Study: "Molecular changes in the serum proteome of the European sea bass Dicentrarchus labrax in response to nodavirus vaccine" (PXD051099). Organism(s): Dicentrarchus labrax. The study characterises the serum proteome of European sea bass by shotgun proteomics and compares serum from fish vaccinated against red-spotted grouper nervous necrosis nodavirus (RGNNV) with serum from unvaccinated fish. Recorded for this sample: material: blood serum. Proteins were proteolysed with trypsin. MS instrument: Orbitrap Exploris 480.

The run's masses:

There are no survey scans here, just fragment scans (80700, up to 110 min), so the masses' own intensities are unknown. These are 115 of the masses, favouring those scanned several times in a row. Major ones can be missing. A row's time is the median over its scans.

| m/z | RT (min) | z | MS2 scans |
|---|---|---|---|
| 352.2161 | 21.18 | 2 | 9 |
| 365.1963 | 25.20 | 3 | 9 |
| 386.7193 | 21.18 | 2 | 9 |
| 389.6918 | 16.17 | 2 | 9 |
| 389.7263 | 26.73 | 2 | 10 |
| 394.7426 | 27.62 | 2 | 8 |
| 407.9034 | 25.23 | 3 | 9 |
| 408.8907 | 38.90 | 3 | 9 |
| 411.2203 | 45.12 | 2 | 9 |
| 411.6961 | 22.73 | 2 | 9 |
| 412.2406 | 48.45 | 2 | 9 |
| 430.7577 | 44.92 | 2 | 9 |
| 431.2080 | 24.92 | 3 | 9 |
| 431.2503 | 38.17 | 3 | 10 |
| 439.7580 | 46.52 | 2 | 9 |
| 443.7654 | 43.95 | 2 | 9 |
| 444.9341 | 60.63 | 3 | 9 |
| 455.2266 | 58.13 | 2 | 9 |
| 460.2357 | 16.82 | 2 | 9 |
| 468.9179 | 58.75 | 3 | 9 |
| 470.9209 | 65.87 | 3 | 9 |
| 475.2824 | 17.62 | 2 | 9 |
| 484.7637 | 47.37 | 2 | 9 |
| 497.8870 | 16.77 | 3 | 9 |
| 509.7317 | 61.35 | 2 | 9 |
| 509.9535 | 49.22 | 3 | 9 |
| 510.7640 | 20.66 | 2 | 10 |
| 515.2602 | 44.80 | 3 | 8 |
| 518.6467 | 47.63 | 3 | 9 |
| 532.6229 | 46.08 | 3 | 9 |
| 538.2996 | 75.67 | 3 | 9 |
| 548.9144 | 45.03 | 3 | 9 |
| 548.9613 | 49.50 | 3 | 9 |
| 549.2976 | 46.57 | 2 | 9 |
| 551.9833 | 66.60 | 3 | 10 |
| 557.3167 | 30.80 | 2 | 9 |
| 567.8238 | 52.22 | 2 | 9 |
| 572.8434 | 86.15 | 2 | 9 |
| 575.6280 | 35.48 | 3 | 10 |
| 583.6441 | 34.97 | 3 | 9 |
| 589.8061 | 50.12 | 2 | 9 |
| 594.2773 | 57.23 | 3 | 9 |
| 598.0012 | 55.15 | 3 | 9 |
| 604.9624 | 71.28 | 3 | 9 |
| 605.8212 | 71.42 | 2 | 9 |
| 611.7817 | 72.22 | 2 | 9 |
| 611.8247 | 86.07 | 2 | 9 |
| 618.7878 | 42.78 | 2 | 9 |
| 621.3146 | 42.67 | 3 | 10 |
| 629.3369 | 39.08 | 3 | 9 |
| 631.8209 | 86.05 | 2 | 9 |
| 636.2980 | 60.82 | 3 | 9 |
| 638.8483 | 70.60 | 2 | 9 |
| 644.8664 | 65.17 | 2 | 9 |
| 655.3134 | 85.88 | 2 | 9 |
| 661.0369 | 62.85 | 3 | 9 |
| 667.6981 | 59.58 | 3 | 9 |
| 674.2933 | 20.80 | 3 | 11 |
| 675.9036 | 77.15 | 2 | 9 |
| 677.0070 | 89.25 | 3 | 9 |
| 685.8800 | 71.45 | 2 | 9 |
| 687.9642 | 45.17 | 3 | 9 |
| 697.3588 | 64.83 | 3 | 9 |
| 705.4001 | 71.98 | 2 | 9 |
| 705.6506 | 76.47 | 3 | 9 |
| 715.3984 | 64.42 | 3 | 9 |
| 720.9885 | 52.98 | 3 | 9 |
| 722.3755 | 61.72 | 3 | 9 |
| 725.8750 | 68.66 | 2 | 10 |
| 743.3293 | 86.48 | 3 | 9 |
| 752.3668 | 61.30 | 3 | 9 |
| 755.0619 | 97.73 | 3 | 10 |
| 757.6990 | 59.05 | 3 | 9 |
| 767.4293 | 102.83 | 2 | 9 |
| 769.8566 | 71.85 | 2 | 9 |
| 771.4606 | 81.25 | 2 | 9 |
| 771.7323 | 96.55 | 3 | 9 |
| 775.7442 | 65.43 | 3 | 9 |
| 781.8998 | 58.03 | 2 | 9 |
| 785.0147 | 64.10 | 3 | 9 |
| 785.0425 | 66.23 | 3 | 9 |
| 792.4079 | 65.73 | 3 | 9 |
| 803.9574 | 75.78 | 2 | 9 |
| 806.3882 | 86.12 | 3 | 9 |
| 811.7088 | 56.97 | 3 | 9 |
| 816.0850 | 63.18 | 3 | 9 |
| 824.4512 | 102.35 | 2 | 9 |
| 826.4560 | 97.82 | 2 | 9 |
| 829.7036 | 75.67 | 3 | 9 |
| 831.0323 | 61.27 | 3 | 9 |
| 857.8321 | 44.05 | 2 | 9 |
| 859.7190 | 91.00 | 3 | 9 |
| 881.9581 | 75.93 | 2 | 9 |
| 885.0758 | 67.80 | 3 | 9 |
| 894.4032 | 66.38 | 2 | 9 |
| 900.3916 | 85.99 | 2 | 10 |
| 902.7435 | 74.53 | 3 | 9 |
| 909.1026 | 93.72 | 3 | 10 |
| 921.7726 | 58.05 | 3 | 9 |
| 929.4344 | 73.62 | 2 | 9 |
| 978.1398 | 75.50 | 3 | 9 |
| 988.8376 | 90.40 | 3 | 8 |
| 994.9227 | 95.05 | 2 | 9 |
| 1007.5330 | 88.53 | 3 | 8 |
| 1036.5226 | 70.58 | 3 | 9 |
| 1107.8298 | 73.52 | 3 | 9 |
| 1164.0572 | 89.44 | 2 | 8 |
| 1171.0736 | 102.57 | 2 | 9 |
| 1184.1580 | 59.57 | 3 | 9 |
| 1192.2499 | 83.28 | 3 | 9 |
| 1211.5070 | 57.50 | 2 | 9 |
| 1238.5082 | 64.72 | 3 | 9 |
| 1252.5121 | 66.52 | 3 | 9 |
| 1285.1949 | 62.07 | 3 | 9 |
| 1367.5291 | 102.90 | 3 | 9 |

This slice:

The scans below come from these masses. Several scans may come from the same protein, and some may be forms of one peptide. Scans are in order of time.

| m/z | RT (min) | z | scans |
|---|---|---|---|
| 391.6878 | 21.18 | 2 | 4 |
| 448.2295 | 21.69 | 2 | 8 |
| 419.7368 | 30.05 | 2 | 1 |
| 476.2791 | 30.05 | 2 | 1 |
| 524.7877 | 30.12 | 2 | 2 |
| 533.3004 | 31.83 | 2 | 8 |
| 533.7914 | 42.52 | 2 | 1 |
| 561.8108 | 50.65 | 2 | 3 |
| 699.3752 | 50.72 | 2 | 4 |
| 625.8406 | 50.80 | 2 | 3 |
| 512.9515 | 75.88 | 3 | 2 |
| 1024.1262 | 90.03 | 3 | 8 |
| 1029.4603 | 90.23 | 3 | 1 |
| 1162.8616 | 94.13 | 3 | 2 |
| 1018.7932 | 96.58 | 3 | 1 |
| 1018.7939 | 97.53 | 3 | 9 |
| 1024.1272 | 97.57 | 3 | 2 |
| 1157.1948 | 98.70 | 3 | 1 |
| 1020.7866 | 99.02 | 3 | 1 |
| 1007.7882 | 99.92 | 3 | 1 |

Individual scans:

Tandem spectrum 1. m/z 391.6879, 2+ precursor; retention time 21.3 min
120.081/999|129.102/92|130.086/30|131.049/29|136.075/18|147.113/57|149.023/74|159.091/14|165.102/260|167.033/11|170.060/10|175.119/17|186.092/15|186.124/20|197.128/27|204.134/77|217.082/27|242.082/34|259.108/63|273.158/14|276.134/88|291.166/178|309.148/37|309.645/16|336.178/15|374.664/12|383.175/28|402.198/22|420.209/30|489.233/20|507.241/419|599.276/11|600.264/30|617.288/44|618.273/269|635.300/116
Shortlist: {"FQSESGK": "near certain, 99%"}
From: Serotransferrin (A0A8C4EEN9)
Assigned peaks: [(120.081, "imm(F)"), (507.241, "y5+"), (618.273, "y6-NH3+"), (291.166, "y3+"), (635.300, "y6+"), (129.102, "y1-H2O+"), (276.134, "b2+"), (204.134, "y2+"), (259.108, "b2-NH3+"), (147.113, "y1+"), (617.288, "y6-H2O+"), (309.148, "y6-H2O++"), (420.209, "y4+"), (130.086, "y1-NH3+"), (383.175, "prec-NH3++"), (217.082, "internal SE"), (402.198, "y4-H2O+"), (186.124, "y2-H2O+"), (489.233, "y5-H2O+"), (273.158, "y3-H2O+")]

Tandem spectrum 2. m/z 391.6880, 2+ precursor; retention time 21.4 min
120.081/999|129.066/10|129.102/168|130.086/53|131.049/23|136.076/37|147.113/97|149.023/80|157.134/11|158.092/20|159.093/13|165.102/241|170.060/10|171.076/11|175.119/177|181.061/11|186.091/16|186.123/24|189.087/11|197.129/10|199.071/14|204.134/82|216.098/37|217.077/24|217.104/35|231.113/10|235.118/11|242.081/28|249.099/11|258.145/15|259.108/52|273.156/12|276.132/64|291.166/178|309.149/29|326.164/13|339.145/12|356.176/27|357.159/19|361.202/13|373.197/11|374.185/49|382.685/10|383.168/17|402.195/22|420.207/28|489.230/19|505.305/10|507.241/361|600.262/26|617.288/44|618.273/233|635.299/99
Same precursor as scan 1 and at about the same time. Recurring here: that scan's b2+, y1+, y2+, y3+, y4+, y5+ and y6+.
Shortlist: {"FQSESGK": "near certain, 99%"}
From: Serotransferrin (A0A8C4EEN9)
Assigned peaks: [(120.081, "imm(F)"), (507.241, "y5+"), (618.273, "y6-NH3+"), (291.166, "y3+"), (129.102, "y1-H2O+"), (635.299, "y6+"), (147.113, "y1+"), (204.134, "y2+"), (276.132, "b2+"), (130.086, "y1-NH3+"), (259.108, "b2-NH3+"), (617.288, "y6-H2O+"), (216.098, "internal QS"), (309.149, "y6-H2O++"), (420.207, "y4+"), (186.123, "y2-H2O+"), (402.195, "y4-H2O+"), (489.230, "y5-H2O+"), (273.156, "y3-H2O+"), (382.685, "prec-H2O++")]

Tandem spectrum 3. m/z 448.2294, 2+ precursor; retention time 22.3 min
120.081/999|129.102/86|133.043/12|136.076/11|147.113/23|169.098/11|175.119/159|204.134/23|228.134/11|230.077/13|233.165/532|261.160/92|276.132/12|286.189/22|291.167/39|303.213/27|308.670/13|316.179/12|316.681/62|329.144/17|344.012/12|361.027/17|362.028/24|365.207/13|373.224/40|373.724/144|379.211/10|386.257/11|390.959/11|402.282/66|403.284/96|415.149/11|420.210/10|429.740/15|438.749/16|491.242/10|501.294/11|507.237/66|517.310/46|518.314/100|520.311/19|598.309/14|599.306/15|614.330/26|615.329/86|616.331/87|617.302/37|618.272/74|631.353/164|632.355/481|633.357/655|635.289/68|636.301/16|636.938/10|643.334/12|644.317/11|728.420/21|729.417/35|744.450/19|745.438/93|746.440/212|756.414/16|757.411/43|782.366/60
Against scan 2, this peptide measures about 113.08 Da heavier. Recurring here: that scan's y1+, y2+, y3+, y4+ and y5+.
Shortlist: {"LFQSESGK": "near certain, 99%"}
From: Serotransferrin (A0A8C4EEN9)
Assigned peaks: [(120.081, "imm(F)"), (233.165, "a2+"), (261.160, "b2+"), (129.102, "y1-H2O+"), (618.272, "y6-NH3+"), (507.237, "y5+"), (782.366, "y7+"), (291.167, "y3+"), (204.134, "y2+"), (147.113, "y1+"), (420.210, "y4+")]

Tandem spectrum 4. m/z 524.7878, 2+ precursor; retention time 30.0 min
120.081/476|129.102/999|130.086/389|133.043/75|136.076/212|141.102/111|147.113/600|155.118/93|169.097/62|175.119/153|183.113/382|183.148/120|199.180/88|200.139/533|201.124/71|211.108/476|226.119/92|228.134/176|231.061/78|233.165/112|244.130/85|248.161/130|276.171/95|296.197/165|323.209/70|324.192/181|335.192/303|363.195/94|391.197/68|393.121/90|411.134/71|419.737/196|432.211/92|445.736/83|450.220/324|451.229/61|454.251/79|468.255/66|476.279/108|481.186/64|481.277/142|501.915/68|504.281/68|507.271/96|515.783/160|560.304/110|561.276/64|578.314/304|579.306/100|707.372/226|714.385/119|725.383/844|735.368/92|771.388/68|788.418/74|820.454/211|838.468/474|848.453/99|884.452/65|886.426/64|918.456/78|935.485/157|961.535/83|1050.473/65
Shortlist: {"N[Ammonia-loss]LLFKDSTK": "very likely, 90%"}
From: Serotransferrin (A0A8C4EEN9)
Assigned peaks: [(129.102, "y1-H2O+"), (725.383, "y6+"), (147.113, "y1+"), (211.108, "b2+"), (120.081, "imm(F)"), (838.468, "y7+"), (130.086, "y1-NH3+"), (183.113, "a2+"), (450.220, "y4+"), (578.314, "y5+"), (335.192, "y3+"), (707.372, "y6-H2O+"), (820.454, "y7-H2O+"), (419.737, "y7++"), (324.192, "b3+"), (296.197, "a3+"), (515.783, "prec-H2O++"), (248.161, "y2+"), (714.385, "b6+"), (560.304, "y5-H2O+"), (476.279, "y8++"), (276.171, "internal FK"), (363.195, "y6++"), (432.211, "y4-H2O+"), (244.130, "internal KD"), (504.281, "internal LFKD"), (391.197, "internal FKD"), (884.452, "b8-H2O+")]

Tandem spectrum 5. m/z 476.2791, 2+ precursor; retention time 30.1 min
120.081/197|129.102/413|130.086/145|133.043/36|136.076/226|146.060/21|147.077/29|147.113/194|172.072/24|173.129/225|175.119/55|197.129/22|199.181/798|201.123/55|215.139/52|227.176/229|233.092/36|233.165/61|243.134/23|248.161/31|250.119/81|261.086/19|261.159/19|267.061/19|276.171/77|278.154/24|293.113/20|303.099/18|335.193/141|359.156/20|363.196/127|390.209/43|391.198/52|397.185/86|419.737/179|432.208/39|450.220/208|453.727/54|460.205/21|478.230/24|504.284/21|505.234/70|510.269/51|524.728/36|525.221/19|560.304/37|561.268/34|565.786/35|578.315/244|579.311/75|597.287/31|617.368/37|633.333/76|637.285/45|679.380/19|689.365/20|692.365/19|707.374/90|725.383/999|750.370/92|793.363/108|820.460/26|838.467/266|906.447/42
Relative to scan 4, the neutral mass is about 97.02 Da lighter. Recurring here: that scan's y2+, y3+, y4+, y5+, y6+, y6++, y7+ and y7++. Shifted by that mass: that scan's b3+ to 227.176 (b2+ here), b6+ to 617.368 (b5+ here).
Shortlist: {"LLFKDSTK": "near certain, 99%"}
From: Serotransferrin (A0A8C4EEN9)
Assigned peaks: [(725.383, "y6+"), (199.181, "a2+"), (129.102, "y1-H2O+"), (838.467, "y7+"), (578.315, "y5+"), (227.176, "b2+"), (450.220, "y4+"), (120.081, "imm(F)"), (147.113, "y1+"), (419.737, "y7++"), (130.086, "y1-NH3+"), (335.193, "y3+"), (363.196, "y6++"), (707.374, "y6-H2O+"), (276.171, "internal FK"), (233.165, "internal LF-CO"), (391.198, "internal FKD"), (432.208, "y4-H2O+"), (617.368, "b5+"), (560.304, "y5-H2O+"), (248.161, "y2+"), (820.460, "y7-H2O+"), (478.230, "internal FKDS"), (504.284, "internal LFKD"), (261.159, "internal LF")]

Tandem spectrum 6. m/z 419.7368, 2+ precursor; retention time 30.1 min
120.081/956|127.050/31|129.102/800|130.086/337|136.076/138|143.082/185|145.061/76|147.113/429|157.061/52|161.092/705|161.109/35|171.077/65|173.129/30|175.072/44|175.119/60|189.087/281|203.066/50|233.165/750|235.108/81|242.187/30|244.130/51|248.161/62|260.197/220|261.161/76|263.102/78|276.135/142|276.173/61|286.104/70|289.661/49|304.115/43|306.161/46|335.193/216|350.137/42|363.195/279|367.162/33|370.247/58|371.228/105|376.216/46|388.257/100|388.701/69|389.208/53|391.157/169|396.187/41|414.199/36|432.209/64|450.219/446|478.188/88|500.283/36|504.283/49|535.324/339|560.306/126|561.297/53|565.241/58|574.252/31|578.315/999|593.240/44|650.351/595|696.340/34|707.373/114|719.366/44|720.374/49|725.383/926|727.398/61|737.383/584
Compared with scan 5, this peptide measures about 113.08 Da lighter. The peaks in common include that scan's y1+, y2+, y3+, y4+, y5+, y6+ and y6++. Moved by the same mass: that scan's b5+ to 504.283 (b4+ here).
Shortlist: {"LFKDSTK": "near certain, 99%"}
From: Serotransferrin (A0A8C4EEN9)
Assigned peaks: [(578.315, "y5+"), (120.081, "imm(F)"), (725.383, "y6+"), (129.102, "y1-H2O+"), (233.165, "a2+"), (161.092, "internal ST-CO"), (450.219, "y4+"), (147.113, "y1+"), (130.086, "y1-NH3+"), (189.087, "internal ST"), (363.195, "y6++"), (335.193, "y3+"), (560.306, "y5-H2O+"), (707.373, "y6-H2O+"), (261.161, "b2+"), (286.104, "internal DST-H2O"), (171.077, "internal ST-H2O"), (432.209, "y4-H2O+"), (248.161, "y2+"), (276.173, "internal FK"), (244.130, "b4-NH3++"), (203.066, "internal DS"), (504.283, "b4+"), (289.661, "y5++"), (175.072, "internal DS-CO"), (304.115, "internal DST")]

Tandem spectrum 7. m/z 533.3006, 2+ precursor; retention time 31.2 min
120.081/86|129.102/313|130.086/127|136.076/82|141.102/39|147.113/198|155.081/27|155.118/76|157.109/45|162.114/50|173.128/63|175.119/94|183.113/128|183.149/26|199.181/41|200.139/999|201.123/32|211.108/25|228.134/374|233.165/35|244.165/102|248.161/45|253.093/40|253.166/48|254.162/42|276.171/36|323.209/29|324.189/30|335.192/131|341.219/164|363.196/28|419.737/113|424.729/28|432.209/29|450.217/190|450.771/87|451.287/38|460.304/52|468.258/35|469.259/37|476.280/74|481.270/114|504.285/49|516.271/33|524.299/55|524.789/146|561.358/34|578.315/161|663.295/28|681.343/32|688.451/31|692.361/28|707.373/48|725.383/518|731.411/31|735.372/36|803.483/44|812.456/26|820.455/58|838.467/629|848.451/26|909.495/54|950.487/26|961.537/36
Compared with scan 4, this peptide measures about 17.03 Da heavier. Recurring here: that scan's y3+, y4+, y5+, y6+, y6++, y7+, y7++ and y8++. Moved by the same mass: that scan's b2+ to 228.134, b3+ to 341.219, b6+ to 731.411.
Shortlist: {"NLLFKDSTK": "near certain, 99%"}
From: Serotransferrin (A0A8C4EEN9)
Assigned peaks: [(200.139, "a2+"), (838.467, "y7+"), (725.383, "y6+"), (228.134, "b2+"), (129.102, "y1-H2O+"), (147.113, "y1+"), (450.217, "y4+"), (341.219, "b3+"), (578.315, "y5+"), (524.789, "prec-NH3++"), (335.192, "y3+"), (130.086, "y1-NH3+"), (419.737, "y7++"), (120.081, "imm(F)"), (476.280, "y8++"), (820.455, "y7-H2O+"), (524.299, "prec-H2O++"), (504.285, "internal LFKD"), (707.373, "y6-H2O+"), (248.161, "y2+"), (276.171, "internal FK"), (731.411, "b6+"), (324.189, "b3-NH3+"), (323.209, "b3-H2O+"), (432.209, "y4-H2O+"), (363.196, "y6++"), (211.108, "b2-NH3+")]

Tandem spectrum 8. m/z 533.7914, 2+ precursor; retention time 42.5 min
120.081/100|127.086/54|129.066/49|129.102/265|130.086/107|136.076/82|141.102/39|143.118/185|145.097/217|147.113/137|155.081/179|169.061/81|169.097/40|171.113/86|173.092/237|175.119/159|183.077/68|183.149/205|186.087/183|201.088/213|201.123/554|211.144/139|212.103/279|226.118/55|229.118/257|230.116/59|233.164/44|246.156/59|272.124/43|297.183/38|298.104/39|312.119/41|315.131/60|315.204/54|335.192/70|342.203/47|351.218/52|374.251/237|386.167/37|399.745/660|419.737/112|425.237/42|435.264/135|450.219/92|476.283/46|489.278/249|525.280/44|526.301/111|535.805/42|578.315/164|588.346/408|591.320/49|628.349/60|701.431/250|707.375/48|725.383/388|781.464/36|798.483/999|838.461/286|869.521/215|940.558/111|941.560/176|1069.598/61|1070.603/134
Relative to scan 7, the neutral mass is about 0.98 Da heavier. Shared peaks include that scan's y1+, y3+, y4+, y5+, y6+, y7+, y7++ and y8++. Moved by the same mass: scan 7's b2+ to 229.118, b3+ to 342.203.
Shortlist: {"N[Deamidated]LLFKDSTK": "near certain, 99%"}
From: Serotransferrin (A0A8C4EEN9)
Assigned peaks: [(201.123, "a2+"), (725.383, "y6+"), (838.461, "y7+"), (129.102, "y1-H2O+"), (229.118, "b2+"), (578.315, "y5+"), (147.113, "y1+"), (419.737, "y7++"), (130.086, "y1-NH3+"), (120.081, "imm(F)"), (450.219, "y4+"), (335.192, "y3+"), (707.375, "y6-H2O+"), (342.203, "b3+"), (476.283, "y8++"), (525.280, "prec-NH3++")]

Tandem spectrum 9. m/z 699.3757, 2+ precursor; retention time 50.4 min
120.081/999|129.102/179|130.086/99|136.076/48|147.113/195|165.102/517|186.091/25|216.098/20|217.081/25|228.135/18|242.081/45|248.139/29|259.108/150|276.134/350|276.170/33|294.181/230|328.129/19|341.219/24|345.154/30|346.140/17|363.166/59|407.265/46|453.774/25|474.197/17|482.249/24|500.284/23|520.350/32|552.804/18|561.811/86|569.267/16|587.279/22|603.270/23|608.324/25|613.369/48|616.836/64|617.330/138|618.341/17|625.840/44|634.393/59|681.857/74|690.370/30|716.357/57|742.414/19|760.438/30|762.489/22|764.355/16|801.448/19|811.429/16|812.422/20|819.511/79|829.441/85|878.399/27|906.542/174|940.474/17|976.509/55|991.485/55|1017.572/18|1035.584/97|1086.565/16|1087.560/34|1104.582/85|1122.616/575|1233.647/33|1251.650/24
Against scan 2, this peptide measures about 615.38 Da heavier. The peaks in common include scan 2's b2+ and y1+. Moved by the same mass: scan 2's y2+ to 819.511 (y7+ here), y3+ to 906.542 (y8+ here), y4+ to 1035.584 (y9+ here), y5+ to 1122.616 (y10+ here).
Shortlist: {"FQSESGKNLLFK": "near certain, 99%"}
From: Serotransferrin (A0A8C4EEN9)
Assigned peaks: [(120.081, "imm(F)"), (1122.616, "y10+"), (276.134, "b2+"), (294.181, "y2+"), (147.113, "y1+"), (129.102, "y1-H2O+"), (906.542, "y8+"), (259.108, "b2-NH3+"), (617.330, "y11-NH3++"), (130.086, "y1-NH3+"), (1035.584, "y9+"), (561.811, "y10++"), (819.511, "y7+"), (616.836, "y11-H2O++"), (363.166, "b3+"), (634.393, "y5+"), (991.485, "b9+"), (407.265, "y3+"), (625.840, "y11++"), (276.170, "y2-H2O+"), (520.350, "y4+"), (690.370, "prec-H2O++"), (345.154, "b3-H2O+"), (248.139, "a2+"), (878.399, "b8+"), (453.774, "y8++"), (217.081, "internal SE"), (341.219, "internal NLL"), (762.489, "y6+"), (216.098, "internal QS"), (228.135, "internal NL"), (552.804, "y10-H2O++"), (1017.572, "y9-H2O+"), (474.197, "b4-H2O+"), (346.140, "b3-NH3+"), (764.355, "b7+"), (1086.565, "b10-H2O+")]

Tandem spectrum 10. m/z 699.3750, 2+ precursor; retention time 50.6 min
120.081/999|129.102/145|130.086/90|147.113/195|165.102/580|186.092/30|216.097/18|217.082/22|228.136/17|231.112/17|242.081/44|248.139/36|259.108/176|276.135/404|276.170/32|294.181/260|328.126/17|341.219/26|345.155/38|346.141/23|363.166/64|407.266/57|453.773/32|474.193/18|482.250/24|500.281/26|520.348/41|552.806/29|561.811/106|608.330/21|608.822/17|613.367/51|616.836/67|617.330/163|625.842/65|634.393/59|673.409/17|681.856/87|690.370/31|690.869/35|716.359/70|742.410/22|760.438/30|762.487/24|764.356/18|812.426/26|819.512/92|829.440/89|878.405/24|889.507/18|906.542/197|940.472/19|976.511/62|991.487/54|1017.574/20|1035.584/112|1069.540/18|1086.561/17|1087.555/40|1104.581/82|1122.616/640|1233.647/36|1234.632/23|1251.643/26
Same precursor as scan 9 and at about the same time. Shared peaks include that scan's y6+, y7+, y8+, y8++, y9+, y10+, y10++ and y11++.
Shortlist: {"FQSESGKNLLFK": "near certain, 99%"}
From: Serotransferrin (A0A8C4EEN9)
Assigned peaks: [(120.081, "imm(F)"), (1122.616, "y10+"), (276.135, "b2+"), (294.181, "y2+"), (906.542, "y8+"), (147.113, "y1+"), (259.108, "b2-NH3+"), (617.330, "y11-NH3++"), (129.102, "y1-H2O+"), (1035.584, "y9+"), (561.811, "y10++"), (819.512, "y7+"), (130.086, "y1-NH3+"), (616.836, "y11-H2O++"), (625.842, "y11++"), (363.166, "b3+"), (634.393, "y5+"), (407.266, "y3+"), (991.487, "b9+"), (520.348, "y4+"), (345.155, "b3-H2O+"), (248.139, "a2+"), (690.869, "prec-NH3++"), (453.773, "y8++"), (276.170, "y2-H2O+"), (690.370, "prec-H2O++"), (552.806, "y10-H2O++"), (341.219, "internal NLL"), (1251.643, "b11+"), (878.405, "b8+"), (762.487, "y6+"), (346.141, "b3-NH3+"), (217.082, "internal SE"), (1017.574, "y9-H2O+"), (764.356, "b7+"), (889.507, "y8-NH3+"), (216.097, "internal QS"), (228.136, "internal NL"), (1086.561, "b10-H2O+")]

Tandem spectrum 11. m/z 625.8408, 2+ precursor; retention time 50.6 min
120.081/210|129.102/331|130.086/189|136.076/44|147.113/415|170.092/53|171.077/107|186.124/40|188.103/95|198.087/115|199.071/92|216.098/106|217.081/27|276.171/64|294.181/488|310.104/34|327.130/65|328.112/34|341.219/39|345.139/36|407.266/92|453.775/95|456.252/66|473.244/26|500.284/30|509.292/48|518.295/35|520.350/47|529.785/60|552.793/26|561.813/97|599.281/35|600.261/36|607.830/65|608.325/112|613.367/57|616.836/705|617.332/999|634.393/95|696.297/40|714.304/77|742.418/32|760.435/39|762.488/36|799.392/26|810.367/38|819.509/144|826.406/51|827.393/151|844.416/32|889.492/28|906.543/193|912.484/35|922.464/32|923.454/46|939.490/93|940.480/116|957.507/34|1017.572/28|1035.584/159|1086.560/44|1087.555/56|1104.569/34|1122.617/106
Against scan 10, this peptide measures about 147.07 Da lighter. The peaks in common include scan 10's y5+, y6+, y7+, y8+, y8++, y9+, y10+ and y10++. Shifted by that mass: scan 10's b3+ to 216.098 (b2+ here), b9+ to 844.416 (b8+ here), b11+ to 1104.569 (b10+ here).
Shortlist: {"QSESGKNLLFK": "near certain, 99%"}
From: Serotransferrin (A0A8C4EEN9)
Assigned peaks: [(617.332, "prec-NH3++"), (616.836, "prec-H2O++"), (294.181, "y2+"), (147.113, "y1+"), (129.102, "y1-H2O+"), (120.081, "imm(F)"), (906.543, "y8+"), (130.086, "y1-NH3+"), (1035.584, "y9+"), (827.393, "b8-NH3+"), (819.509, "y7+"), (940.480, "b9-NH3+"), (198.087, "b2-H2O+"), (1122.617, "y10+"), (216.098, "b2+"), (561.813, "y10++"), (634.393, "y5+"), (453.775, "y8++"), (188.103, "a2+"), (939.490, "b9-H2O+"), (407.266, "y3+"), (199.071, "b2-NH3+"), (714.304, "b7-NH3+"), (327.130, "b3-H2O+"), (276.171, "y2-H2O+"), (1087.555, "b10-H2O+ isotope"), (826.406, "b8-H2O+"), (509.292, "y9-H2O++"), (520.350, "y4+"), (1086.560, "b10-H2O+"), (186.124, "internal GK"), (341.219, "internal NLL"), (762.488, "y6+"), (345.139, "b3+"), (600.261, "b6-NH3+"), (518.295, "y9++"), (599.281, "b6-H2O+"), (1104.569, "b10+"), (328.112, "b3-NH3+"), (957.507, "b9+"), (844.416, "b8+"), (1017.572, "y9-H2O+"), (217.081, "internal SE"), (552.793, "b10++")]

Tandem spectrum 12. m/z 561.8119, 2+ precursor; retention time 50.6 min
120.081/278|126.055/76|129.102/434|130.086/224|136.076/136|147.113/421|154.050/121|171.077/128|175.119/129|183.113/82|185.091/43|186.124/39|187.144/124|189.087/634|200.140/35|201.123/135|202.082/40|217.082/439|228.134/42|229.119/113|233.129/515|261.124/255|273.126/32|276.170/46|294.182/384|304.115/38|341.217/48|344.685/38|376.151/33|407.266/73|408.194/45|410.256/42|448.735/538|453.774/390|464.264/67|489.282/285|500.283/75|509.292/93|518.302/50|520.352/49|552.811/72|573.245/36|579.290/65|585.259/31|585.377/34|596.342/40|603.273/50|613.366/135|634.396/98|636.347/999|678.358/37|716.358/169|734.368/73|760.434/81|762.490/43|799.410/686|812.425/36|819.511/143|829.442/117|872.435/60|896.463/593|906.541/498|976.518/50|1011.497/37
Compared with scan 11, this peptide measures about 128.06 Da lighter. The peaks in common include scan 11's y3+, y4+, y5+, y6+, y7+, y8+, y8++ and y9++. Moved by the same mass: scan 11's b3+ to 217.082 (b2+ here), b8+ to 716.358 (b7+ here), b9+ to 829.442 (b8+ here), b10+ to 976.518 (b9+ here).
Shortlist: {"SESGKNLLFK": "near certain, 99%"}
From: Serotransferrin (A0A8C4EEN9)
Assigned peaks: [(189.087, "a2+"), (906.541, "y8+"), (217.082, "b2+"), (129.102, "y1-H2O+"), (147.113, "y1+"), (453.774, "y8++"), (294.182, "y2+"), (120.081, "imm(F)"), (130.086, "y1-NH3+"), (716.358, "b7+"), (819.511, "y7+"), (829.442, "b8+"), (634.396, "y5+"), (509.292, "y9-H2O++"), (407.266, "y3+"), (552.811, "prec-H2O++"), (518.302, "y9++"), (603.273, "b6+"), (976.518, "b9+"), (520.352, "y4+"), (341.217, "internal NLL"), (276.170, "y2-H2O+"), (762.490, "y6+"), (228.134, "internal NL"), (410.256, "y7++"), (186.124, "internal GK"), (304.115, "b3+"), (812.425, "b8-NH3+"), (200.140, "internal NL-CO"), (585.259, "b6-H2O+")]

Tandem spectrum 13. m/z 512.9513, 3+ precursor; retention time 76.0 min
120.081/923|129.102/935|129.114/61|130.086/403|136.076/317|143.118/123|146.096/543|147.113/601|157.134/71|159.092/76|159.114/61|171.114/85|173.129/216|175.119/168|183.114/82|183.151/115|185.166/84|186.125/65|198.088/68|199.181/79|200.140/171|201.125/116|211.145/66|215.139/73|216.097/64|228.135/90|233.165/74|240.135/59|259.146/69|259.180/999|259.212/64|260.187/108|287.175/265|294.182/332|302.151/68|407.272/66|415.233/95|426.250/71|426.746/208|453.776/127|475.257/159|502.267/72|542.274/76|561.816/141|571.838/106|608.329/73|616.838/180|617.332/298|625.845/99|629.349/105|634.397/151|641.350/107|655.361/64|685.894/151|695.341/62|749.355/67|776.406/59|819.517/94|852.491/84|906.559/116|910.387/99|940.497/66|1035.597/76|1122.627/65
Relative to scan 9, this peptide measures about 139.10 Da heavier. Recurring here: scan 9's y5+, y7+, y8+, y8++, y9+, y10+, y10++ and y11++. Moved by the same mass: scan 9's b2+ to 415.233 (b3+ here), b3+ to 502.267 (b4+ here).
Shortlist: {"[Delta:H(2)C(2)]-LFQSESGKNLLFK": "very likely, 85%"}
From: Serotransferrin (A0A8C4EEN9)
Assigned peaks: [(259.180, "a2+"), (129.102, "y1-H2O+"), (120.081, "imm(F)"), (147.113, "y1+"), (130.086, "y1-NH3+"), (294.182, "y2+"), (617.332, "y11-NH3++"), (287.175, "b2+"), (616.838, "y11-H2O++"), (200.140, "internal NL-CO"), (634.397, "y5+"), (561.816, "y10++"), (453.776, "y8++"), (906.559, "y8+"), (625.845, "y11++"), (415.233, "b3+"), (819.517, "y7+"), (228.135, "internal NL"), (1035.597, "y9+"), (502.267, "b4+"), (198.088, "internal QS-H2O"), (407.272, "y3+"), (1122.627, "y10+"), (186.125, "internal GK"), (216.097, "internal QS")]

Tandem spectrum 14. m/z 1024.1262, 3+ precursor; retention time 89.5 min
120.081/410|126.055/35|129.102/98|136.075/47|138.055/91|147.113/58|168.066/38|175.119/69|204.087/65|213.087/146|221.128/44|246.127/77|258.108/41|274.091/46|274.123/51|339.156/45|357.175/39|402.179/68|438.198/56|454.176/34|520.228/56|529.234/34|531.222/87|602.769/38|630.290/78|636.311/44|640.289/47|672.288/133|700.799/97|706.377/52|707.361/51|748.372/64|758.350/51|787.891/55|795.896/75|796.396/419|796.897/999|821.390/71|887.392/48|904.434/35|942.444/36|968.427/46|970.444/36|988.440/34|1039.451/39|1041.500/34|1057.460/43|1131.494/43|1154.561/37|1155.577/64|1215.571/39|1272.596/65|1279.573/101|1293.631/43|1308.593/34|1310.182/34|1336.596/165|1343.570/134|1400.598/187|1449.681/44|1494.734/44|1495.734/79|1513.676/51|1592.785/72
Shortlist: {"C[Carbamidomethyl]LQEVGAETSFSTFLGPDYM[Oxidation]NAM[Oxidation]NSLR": "near certain, 99%"}
From: Serotransferrin (A0A8C4EEN9)
Assigned peaks: [(120.081, "imm(F)"), (1400.598, "y12+"), (1336.596, "y12-CH4SO+"), (1343.570, "y11+"), (672.288, "y11++"), (1279.573, "y11-CH4SO+"), (700.799, "y12++"), (531.222, "b4+"), (630.290, "b5+"), (246.127, "a2+"), (821.390, "y7+"), (175.119, "y1+"), (402.179, "b3+"), (1513.676, "y13+"), (274.123, "b2+"), (758.350, "b7+"), (887.392, "b8+"), (136.075, "imm(Y)"), (640.289, "y11-CH4SO++"), (968.427, "y8+"), (636.311, "y5+"), (1449.681, "y13-CH4SO+"), (1057.460, "b10-H2O+"), (1131.494, "y9+"), (258.108, "internal GAE"), (357.175, "internal QEV"), (904.434, "y8-CH4SO+"), (988.440, "b9+")]

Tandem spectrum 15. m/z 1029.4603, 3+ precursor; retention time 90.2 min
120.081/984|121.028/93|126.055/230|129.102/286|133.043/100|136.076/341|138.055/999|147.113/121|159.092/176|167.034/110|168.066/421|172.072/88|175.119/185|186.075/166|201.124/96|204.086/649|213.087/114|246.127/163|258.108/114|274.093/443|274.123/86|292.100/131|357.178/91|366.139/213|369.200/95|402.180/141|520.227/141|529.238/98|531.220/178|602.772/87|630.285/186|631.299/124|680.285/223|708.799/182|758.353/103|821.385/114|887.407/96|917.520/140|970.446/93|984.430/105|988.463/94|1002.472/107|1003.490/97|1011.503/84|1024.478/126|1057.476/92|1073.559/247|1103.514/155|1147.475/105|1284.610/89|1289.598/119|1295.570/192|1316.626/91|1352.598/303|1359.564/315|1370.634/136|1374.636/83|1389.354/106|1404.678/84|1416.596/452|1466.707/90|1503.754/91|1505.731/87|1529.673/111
Against scan 14, this peptide measures about 16.00 Da heavier. The peaks in common include that scan's b2+, b3+, b4+, b5+, b7+, b8+, y1+ and y7+. Moved by the same mass, divided by the ion's charge: that scan's y8+ to 984.430, y9+ to 1147.475, y11+ to 1359.564, y11++ to 680.285, y12+ to 1416.596.
Shortlist: {"C[Carbamidomethyl]LQEVGAETSFSTFLGPDYM[Dioxidation]NAM[Oxidation]NSLR": "very likely, 90%"}
From: Serotransferrin (A0A8C4EEN9)
Assigned peaks: [(120.081, "imm(F)"), (1416.596, "y12+"), (136.076, "imm(Y)"), (1359.564, "y11+"), (1352.598, "y12-CH4SO+"), (680.285, "y11++"), (1295.570, "y11-CH4SO+"), (630.285, "b5+"), (175.119, "y1+"), (708.799, "y12++"), (531.220, "b4+"), (246.127, "a2+"), (402.180, "b3+"), (821.385, "y7+"), (258.108, "internal GAE"), (1529.673, "y13+"), (1147.475, "y9+"), (984.430, "y8+"), (758.353, "b7+"), (133.043, "a1+"), (887.407, "b8+"), (970.446, "b9-H2O+"), (1057.476, "b10-H2O+"), (357.178, "internal QEV"), (274.123, "b2+")]

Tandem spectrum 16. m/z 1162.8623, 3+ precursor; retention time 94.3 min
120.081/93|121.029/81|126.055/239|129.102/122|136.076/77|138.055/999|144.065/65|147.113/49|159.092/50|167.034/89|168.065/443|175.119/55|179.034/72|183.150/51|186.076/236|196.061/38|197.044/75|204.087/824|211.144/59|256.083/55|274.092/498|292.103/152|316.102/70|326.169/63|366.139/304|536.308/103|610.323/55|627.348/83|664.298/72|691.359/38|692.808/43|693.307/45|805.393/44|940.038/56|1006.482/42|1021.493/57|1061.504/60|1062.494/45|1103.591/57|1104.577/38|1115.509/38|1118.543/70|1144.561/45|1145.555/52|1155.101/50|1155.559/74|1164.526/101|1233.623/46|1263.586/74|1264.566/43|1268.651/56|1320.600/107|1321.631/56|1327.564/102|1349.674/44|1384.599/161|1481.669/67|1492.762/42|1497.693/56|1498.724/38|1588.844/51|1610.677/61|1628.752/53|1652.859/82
Shortlist: {"DSTKC[Carbamidomethyl]LQEVGAETSFSTFLGPDYM[Oxidation]NAMNSLR via the M+1 peak": "very likely, 90%"}
From: Serotransferrin (A0A8C4EEN9)
Assigned peaks: [(1384.599, "y12+"), (1320.600, "y12-CH4SO+"), (1327.564, "y11+"), (120.081, "imm(F)"), (136.076, "imm(Y)"), (1263.586, "y11-CH4SO+"), (664.298, "y11++"), (1118.543, "b10+"), (1061.504, "b9+"), (1497.693, "y13+"), (175.119, "y1+"), (693.307, "y12++ isotope"), (805.393, "y7+"), (692.808, "y12++"), (691.359, "y6+"), (1115.509, "y9+")]

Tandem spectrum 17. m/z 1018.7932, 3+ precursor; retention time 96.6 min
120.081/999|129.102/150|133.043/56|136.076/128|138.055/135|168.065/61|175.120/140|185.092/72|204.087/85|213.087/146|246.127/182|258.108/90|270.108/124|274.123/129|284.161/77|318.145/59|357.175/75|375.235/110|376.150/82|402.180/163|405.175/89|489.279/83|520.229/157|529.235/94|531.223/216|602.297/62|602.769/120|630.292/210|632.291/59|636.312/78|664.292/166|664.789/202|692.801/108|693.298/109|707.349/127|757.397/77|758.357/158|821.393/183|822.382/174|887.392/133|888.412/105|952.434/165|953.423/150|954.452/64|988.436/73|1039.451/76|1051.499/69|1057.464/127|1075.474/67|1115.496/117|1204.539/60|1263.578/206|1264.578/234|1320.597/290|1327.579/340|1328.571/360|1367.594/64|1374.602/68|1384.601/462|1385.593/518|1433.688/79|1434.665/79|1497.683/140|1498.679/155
Relative to scan 14, this peptide measures about 16.00 Da lighter. The peaks in common include that scan's b4+, b5+, b7+, b8+, b9+, y1+, y5+ and y7+. Shifted by that mass, divided by the ion's charge: scan 14's y8+ to 952.434, y9+ to 1115.496, y11+ to 1327.579, y11++ to 664.292, y12+ to 1384.601.
Shortlist: {"C[Carbamidomethyl]LQEVGAETSFSTFLGPDYMNAM[Oxidation]NSLR": "near certain, 99%"}
From: Serotransferrin (A0A8C4EEN9)
Assigned peaks: [(120.081, "imm(F)"), (1385.593, "y12+ isotope"), (1384.601, "y12+"), (1327.579, "y11+"), (1320.597, "y12-CH4SO+"), (1264.578, "y11-CH4SO+ isotope"), (531.223, "b4+"), (630.292, "b5+"), (1263.578, "y11-CH4SO+"), (664.789, "y11++ isotope"), (821.393, "y7+"), (246.127, "a2+"), (664.292, "y11++"), (952.434, "y8+"), (402.180, "b3+"), (758.357, "b7+"), (1498.679, "y13+ isotope"), (213.087, "internal PD"), (1497.683, "y13+"), (175.120, "y1+"), (887.392, "b8+"), (274.123, "b2+"), (136.076, "imm(Y)"), (707.349, "y6+"), (1057.464, "b10-H2O+"), (270.108, "internal GPD"), (1115.496, "y9+"), (375.235, "y3+"), (693.298, "y12++ isotope"), (692.801, "y12++"), (258.108, "internal QE"), (489.279, "y4+"), (376.150, "internal PDY"), (1433.688, "y13-CH4SO+"), (636.312, "y5+"), (757.397, "y7-CH4SO+"), (357.175, "internal QEV"), (988.436, "b9+"), (185.092, "internal PD-CO"), (1051.499, "y9-CH4SO+"), (1075.474, "b10+"), (602.297, "a5+"), (1204.539, "b11-H2O+"), (632.291, "y11-CH4SO++"), (133.043, "a1+")]

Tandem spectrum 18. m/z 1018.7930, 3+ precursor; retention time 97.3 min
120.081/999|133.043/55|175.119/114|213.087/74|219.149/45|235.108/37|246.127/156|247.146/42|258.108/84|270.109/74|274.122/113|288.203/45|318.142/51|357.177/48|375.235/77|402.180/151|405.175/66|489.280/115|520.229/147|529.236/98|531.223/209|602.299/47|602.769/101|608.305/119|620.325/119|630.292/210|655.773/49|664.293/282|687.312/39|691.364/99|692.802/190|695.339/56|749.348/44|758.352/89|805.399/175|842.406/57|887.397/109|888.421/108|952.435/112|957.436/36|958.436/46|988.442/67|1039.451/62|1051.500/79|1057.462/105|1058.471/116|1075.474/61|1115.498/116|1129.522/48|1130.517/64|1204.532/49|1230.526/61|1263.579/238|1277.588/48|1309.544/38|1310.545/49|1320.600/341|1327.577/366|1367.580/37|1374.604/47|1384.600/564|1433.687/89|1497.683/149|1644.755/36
The same precursor as scan 17. A modification may sit on another residue here, which would move the fragments between the two sites. Recurring here: that scan's y4+, y8+, y9+, y11+, y11++, y12+, y12++ and y13+.
Shortlist: {"C[Carbamidomethyl]LQEVGAETSFSTFLGPDYM[Oxidation]NAMNSLR": "near certain, 99%"}
From: Serotransferrin (A0A8C4EEN9)
Assigned peaks: [(120.081, "imm(F)"), (1384.600, "y12+"), (1327.577, "y11+"), (1320.600, "y12-CH4SO+"), (664.293, "y11++"), (1263.579, "y11-CH4SO+"), (630.292, "b5+"), (531.223, "b4+"), (692.802, "y12++"), (805.399, "y7+"), (246.127, "a2+"), (402.180, "b3+"), (1497.683, "y13+"), (620.325, "y5+"), (1058.471, "b10-H2O+ isotope"), (1115.498, "y9+"), (489.280, "y4+"), (175.119, "y1+"), (274.122, "b2+"), (952.435, "y8+"), (887.397, "b8+"), (1057.462, "b10-H2O+"), (1433.687, "y13-CH4SO+"), (758.352, "b7+"), (258.108, "internal QE"), (1051.500, "y9-CH4SO+"), (375.235, "y3+"), (213.087, "internal PD"), (270.109, "internal GPD"), (988.442, "b9+"), (1075.474, "b10+"), (1230.526, "y10+"), (133.043, "a1+"), (1204.532, "b11-H2O+"), (655.773, "y11-NH3++"), (1310.545, "y11-NH3+"), (357.177, "internal QEV"), (602.299, "a5+"), (288.203, "y2+"), (749.348, "y13++"), (687.312, "b6+"), (235.108, "internal SF"), (1367.580, "y12-NH3+"), (1644.755, "y14+")]
Likely co-fragmented peptide: VFASSDEDEEEAAFSC[Carbamidomethyl]FATDFSPNSYK (3+, m/z 1017.42): b2+ 247.146, y5+ 608.305, y6+ 695.339, y7+ 842.406, y8+ 957.436, y10+ 1129.522

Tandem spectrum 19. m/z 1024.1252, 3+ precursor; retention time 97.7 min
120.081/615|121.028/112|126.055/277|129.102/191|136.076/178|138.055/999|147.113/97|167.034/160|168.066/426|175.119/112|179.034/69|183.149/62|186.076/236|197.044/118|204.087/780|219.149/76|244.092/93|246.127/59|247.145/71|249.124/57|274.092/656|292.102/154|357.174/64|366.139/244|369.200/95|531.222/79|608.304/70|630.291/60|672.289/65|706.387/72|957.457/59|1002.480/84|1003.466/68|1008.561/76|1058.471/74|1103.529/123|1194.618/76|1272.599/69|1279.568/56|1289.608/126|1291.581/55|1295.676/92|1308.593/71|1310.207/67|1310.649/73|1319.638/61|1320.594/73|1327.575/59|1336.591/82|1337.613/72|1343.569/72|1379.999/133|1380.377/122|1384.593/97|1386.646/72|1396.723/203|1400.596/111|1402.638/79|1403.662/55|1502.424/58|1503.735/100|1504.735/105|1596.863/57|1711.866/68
Same precursor as scan 14, but 8 min later. Recurring here: scan 14's b4+, b5+, y1+, y11+, y11++ and y12+.
Shortlist: {"C[Carbamidomethyl]LQEVGAETSFSTFLGPDYM[Oxidation]NAM[Oxidation]NSLR": "toss-up, 60%"}
From: Serotransferrin (A0A8C4EEN9), if the peptide is right
Assigned peaks: [(120.081, "imm(F)"), (136.076, "imm(Y)"), (175.119, "y1+"), (1400.596, "y12+"), (1336.591, "y12-CH4SO+"), (531.222, "b4+"), (1343.569, "y11+"), (672.289, "y11++"), (630.291, "b5+"), (246.127, "a2+"), (1279.568, "y11-CH4SO+")]

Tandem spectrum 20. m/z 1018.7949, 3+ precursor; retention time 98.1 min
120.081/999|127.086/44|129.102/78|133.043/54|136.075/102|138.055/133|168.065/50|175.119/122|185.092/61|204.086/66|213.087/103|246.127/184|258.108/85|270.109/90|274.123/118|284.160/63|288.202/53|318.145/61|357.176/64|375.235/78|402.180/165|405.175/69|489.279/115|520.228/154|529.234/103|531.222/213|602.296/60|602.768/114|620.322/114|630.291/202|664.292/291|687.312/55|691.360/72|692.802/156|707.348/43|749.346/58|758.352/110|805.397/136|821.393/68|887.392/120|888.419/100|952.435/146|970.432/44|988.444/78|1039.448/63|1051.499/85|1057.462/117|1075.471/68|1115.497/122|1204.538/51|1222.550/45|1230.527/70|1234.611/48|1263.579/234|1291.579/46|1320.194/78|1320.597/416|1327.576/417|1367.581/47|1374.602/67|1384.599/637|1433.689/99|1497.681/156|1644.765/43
Same precursor as scan 17. A modification may sit on another residue here, which would move the fragments between the two sites. Shared peaks include scan 17's y4+, y8+, y9+, y11+, y11++, y12+, y12++ and y13+.
Shortlist: {"C[Carbamidomethyl]LQEVGAETSFSTFLGPDYM[Oxidation]NAMNSLR": "very likely, 95%"}
From: Serotransferrin (A0A8C4EEN9)
Assigned peaks: [(120.081, "imm(F)"), (1384.599, "y12+"), (1327.576, "y11+"), (1320.597, "y12-CH4SO+"), (664.292, "y11++"), (1263.579, "y11-CH4SO+"), (531.222, "b4+"), (630.291, "b5+"), (246.127, "a2+"), (402.180, "b3+"), (692.802, "y12++"), (1497.681, "y13+"), (952.435, "y8+"), (805.397, "y7+"), (1115.497, "y9+"), (175.119, "y1+"), (887.392, "b8+"), (274.123, "b2+"), (1057.462, "b10-H2O+"), (489.279, "y4+"), (620.322, "y5+"), (758.352, "b7+"), (213.087, "internal PD"), (136.075, "imm(Y)"), (1433.689, "y13-CH4SO+"), (270.109, "internal GPD"), (258.108, "internal QE"), (1051.499, "y9-CH4SO+"), (375.235, "y3+"), (988.444, "b9+"), (691.360, "y6+"), (1230.527, "y10+"), (1075.471, "b10+"), (357.176, "internal QEV"), (185.092, "internal PD-CO"), (602.296, "a5+"), (749.346, "y13++"), (687.312, "b6+"), (133.043, "a1+"), (288.202, "y2+"), (1204.538, "b11-H2O+"), (1367.581, "y12-NH3+"), (1222.550, "b11+"), (970.432, "b9-H2O+"), (1644.765, "y14+")]

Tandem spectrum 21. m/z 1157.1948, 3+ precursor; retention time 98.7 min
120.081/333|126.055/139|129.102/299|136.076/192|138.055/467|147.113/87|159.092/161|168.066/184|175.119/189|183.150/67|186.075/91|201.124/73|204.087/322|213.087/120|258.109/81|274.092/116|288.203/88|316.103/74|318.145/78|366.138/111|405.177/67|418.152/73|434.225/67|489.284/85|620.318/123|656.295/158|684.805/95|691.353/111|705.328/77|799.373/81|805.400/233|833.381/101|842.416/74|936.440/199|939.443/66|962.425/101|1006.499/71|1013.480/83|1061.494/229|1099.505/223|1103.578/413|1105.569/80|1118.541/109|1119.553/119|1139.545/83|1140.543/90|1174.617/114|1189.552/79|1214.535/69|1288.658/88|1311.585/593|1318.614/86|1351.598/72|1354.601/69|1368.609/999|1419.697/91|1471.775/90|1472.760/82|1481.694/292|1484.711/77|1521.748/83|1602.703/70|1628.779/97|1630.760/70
Relative to scan 20, the neutral mass is about 415.20 Da heavier. Recurring here: scan 20's y1+, y2+, y4+, y5+, y6+ and y7+.
Shortlist: {"DSTKC[Carbamidomethyl]LQEVGAETSFSTFLGPDYMNAMNSLR": "near certain, 99%"}
From: Serotransferrin (A0A8C4EEN9)
Assigned peaks: [(1368.609, "y12+"), (1311.585, "y11+"), (120.081, "imm(F)"), (1481.694, "y13+"), (805.400, "y7+"), (1061.494, "b9+"), (1099.505, "y9+"), (936.440, "y8+"), (136.076, "imm(Y)"), (175.119, "y1+"), (656.295, "y11++"), (620.318, "y5+"), (213.087, "internal PD"), (691.353, "y6+"), (962.425, "b8+"), (833.381, "b7+"), (1628.779, "y14+"), (684.805, "y12++"), (288.203, "y2+"), (1318.614, "b12+"), (489.284, "y4+"), (258.109, "internal QE"), (1189.552, "b11+"), (705.328, "b6+"), (201.124, "internal SL"), (1351.598, "y12-NH3+"), (1214.535, "y10+")]

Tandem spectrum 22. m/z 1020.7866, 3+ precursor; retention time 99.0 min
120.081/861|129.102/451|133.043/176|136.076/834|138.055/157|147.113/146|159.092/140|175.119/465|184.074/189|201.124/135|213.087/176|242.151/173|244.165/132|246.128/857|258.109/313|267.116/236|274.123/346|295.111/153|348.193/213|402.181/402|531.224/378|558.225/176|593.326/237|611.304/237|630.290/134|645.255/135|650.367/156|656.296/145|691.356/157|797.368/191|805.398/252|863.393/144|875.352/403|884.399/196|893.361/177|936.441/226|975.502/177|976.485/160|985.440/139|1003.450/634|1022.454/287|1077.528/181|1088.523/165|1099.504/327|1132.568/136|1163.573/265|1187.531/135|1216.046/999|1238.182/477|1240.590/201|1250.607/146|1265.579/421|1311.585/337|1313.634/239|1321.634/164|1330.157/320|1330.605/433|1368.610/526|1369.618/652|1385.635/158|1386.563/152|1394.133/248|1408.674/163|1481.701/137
Relative to scan 20, this peptide measures about 5.98 Da heavier. The peaks in common include scan 20's b2+, b3+, b4+, b5+, y1+, y6+ and y7+.
Shortlist: {"C[Carbamidomethyl]LQEVGAETSFSTFLGPDYMNAMNSLR + a sodium ion in place of a proton (+21.982 Da) (site open)": "very likely, 90%"}
From: Serotransferrin (A0A8C4EEN9)
Assigned peaks: [(1216.046, "y22++"), (120.081, "imm(F)"), (246.128, "a2+"), (136.076, "imm(Y)"), (1369.618, "y12+ isotope"), (1368.610, "y12+"), (175.119, "y1+"), (1265.579, "y23++"), (402.181, "b3+"), (531.224, "b4+"), (274.123, "b2+"), (1311.585, "y11+"), (1099.504, "y9+"), (258.109, "internal QE"), (805.398, "y7+"), (1394.133, "y25++"), (267.116, "internal YM-CO"), (936.441, "y8+"), (213.087, "internal PD"), (133.043, "a1+"), (242.151, "internal LQ"), (691.356, "y6+"), (295.111, "internal YM"), (656.296, "y11++"), (1481.701, "y13+"), (201.124, "internal SL"), (1187.531, "y21++"), (630.290, "b5+")]

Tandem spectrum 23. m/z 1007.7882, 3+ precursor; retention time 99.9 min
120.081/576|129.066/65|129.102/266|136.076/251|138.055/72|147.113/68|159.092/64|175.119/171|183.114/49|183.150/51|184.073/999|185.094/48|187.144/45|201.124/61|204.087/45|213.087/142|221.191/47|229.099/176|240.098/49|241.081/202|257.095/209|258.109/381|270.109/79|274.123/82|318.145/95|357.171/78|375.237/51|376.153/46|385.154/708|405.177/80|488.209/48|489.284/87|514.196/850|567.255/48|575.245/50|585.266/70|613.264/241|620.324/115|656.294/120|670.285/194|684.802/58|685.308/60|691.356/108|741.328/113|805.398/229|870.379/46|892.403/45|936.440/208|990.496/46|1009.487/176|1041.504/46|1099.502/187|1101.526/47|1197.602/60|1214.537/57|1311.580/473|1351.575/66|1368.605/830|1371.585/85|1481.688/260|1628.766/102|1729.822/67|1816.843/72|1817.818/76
Against scan 18, the neutral mass is about 33.01 Da lighter. Recurring here: scan 18's y1+, y3+, y4+, y5+ and y7+.
Shortlist: {"C[Pyro-carbamidomethyl]LQEVGAETSFSTFLGPDYMNAMNSLR": "likely, 75%"}
From: Serotransferrin (A0A8C4EEN9), if the peptide is right
Assigned peaks: [(514.196, "b4+"), (1368.605, "y12+"), (385.154, "b3+"), (120.081, "imm(F)"), (1311.580, "y11+"), (258.109, "internal QE"), (1481.688, "y13+"), (136.076, "imm(Y)"), (613.264, "b5+"), (805.398, "y7+"), (257.095, "b2+"), (936.440, "y8+"), (670.285, "b6+"), (1099.502, "y9+"), (229.099, "a2+"), (175.119, "y1+"), (213.087, "internal PD"), (656.294, "y11++"), (620.324, "y5+"), (741.328, "b7+"), (691.356, "y6+"), (1628.766, "y14+"), (489.284, "y4+"), (270.109, "internal GPD"), (1816.843, "y16+"), (1729.822, "y15+"), (1351.575, "y12-NH3+"), (129.066, "internal GA"), (201.124, "internal SL"), (685.308, "y12++ isotope"), (684.802, "y12++"), (1214.537, "y10+"), (375.237, "y3+"), (183.114, "internal SL-H2O"), (240.098, "internal QE-H2O"), (185.094, "internal PD-CO"), (870.379, "b8+"), (376.153, "internal PDY")]

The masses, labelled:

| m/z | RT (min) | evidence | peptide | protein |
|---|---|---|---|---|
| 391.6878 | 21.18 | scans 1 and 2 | FQSESGK | Serotransferrin (A0A8C4EEN9) |
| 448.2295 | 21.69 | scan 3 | LFQSESGK | Serotransferrin (A0A8C4EEN9) |
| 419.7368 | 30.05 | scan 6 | LFKDSTK | Serotransferrin (A0A8C4EEN9) |
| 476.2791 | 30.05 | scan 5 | LLFKDSTK | Serotransferrin (A0A8C4EEN9) |
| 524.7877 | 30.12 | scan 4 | N[Ammonia-loss]LLFKDSTK | Serotransferrin (A0A8C4EEN9) |
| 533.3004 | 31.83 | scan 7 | NLLFKDSTK | Serotransferrin (A0A8C4EEN9) |
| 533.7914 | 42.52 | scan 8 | N[Deamidated]LLFKDSTK | Serotransferrin (A0A8C4EEN9) |
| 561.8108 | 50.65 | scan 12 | SESGKNLLFK | Serotransferrin (A0A8C4EEN9) |
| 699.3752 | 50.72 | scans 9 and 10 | FQSESGKNLLFK | Serotransferrin (A0A8C4EEN9) |
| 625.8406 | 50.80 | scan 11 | QSESGKNLLFK | Serotransferrin (A0A8C4EEN9) |
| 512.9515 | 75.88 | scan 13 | [Delta:H(2)C(2)]-LFQSESGKNLLFK | Serotransferrin (A0A8C4EEN9) |
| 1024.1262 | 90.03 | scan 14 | C[Carbamidomethyl]LQEVGAETSFSTFLGPDYM[Oxidation]NAM[Oxidation]NSLR | Serotransferrin (A0A8C4EEN9) |
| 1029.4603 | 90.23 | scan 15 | C[Carbamidomethyl]LQEVGAETSFSTFLGPDYM[Dioxidation]NAM[Oxidation]NSLR | Serotransferrin (A0A8C4EEN9) |
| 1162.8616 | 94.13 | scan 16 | DSTKC[Carbamidomethyl]LQEVGAETSFSTFLGPDYM[Oxidation]NAMNSLR via the M+1 peak | Serotransferrin (A0A8C4EEN9) |
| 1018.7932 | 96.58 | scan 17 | C[Carbamidomethyl]LQEVGAETSFSTFLGPDYMNAM[Oxidation]NSLR | Serotransferrin (A0A8C4EEN9) |
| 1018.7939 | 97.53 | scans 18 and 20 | C[Carbamidomethyl]LQEVGAETSFSTFLGPDYM[Oxidation]NAMNSLR | Serotransferrin (A0A8C4EEN9) |
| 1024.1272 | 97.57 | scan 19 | C[Carbamidomethyl]LQEVGAETSFSTFLGPDYM[Oxidation]NAM[Oxidation]NSLR (uncertain) | Serotransferrin (A0A8C4EEN9), if the peptide is right |
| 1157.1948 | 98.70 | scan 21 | DSTKC[Carbamidomethyl]LQEVGAETSFSTFLGPDYMNAMNSLR | Serotransferrin (A0A8C4EEN9) |
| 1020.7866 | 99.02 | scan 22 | C[Carbamidomethyl]LQEVGAETSFSTFLGPDYMNAMNSLR + a sodium ion in place of a proton (+21.982 Da) (site open) | Serotransferrin (A0A8C4EEN9) |
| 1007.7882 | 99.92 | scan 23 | C[Pyro-carbamidomethyl]LQEVGAETSFSTFLGPDYMNAMNSLR (uncertain) | Serotransferrin (A0A8C4EEN9), if the peptide is right |

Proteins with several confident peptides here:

- Scans 1, 2, 3, 4, 5, 6, 7, 8, 9, 10, 11, 12, 13, 14, 15, 16, 17, 18, 20, 21 and 22: 11 peptides of Serotransferrin (A0A8C4EEN9). These scans cover residues 620-663 of its 685 residues. Scans 19 and 23 may belong here too.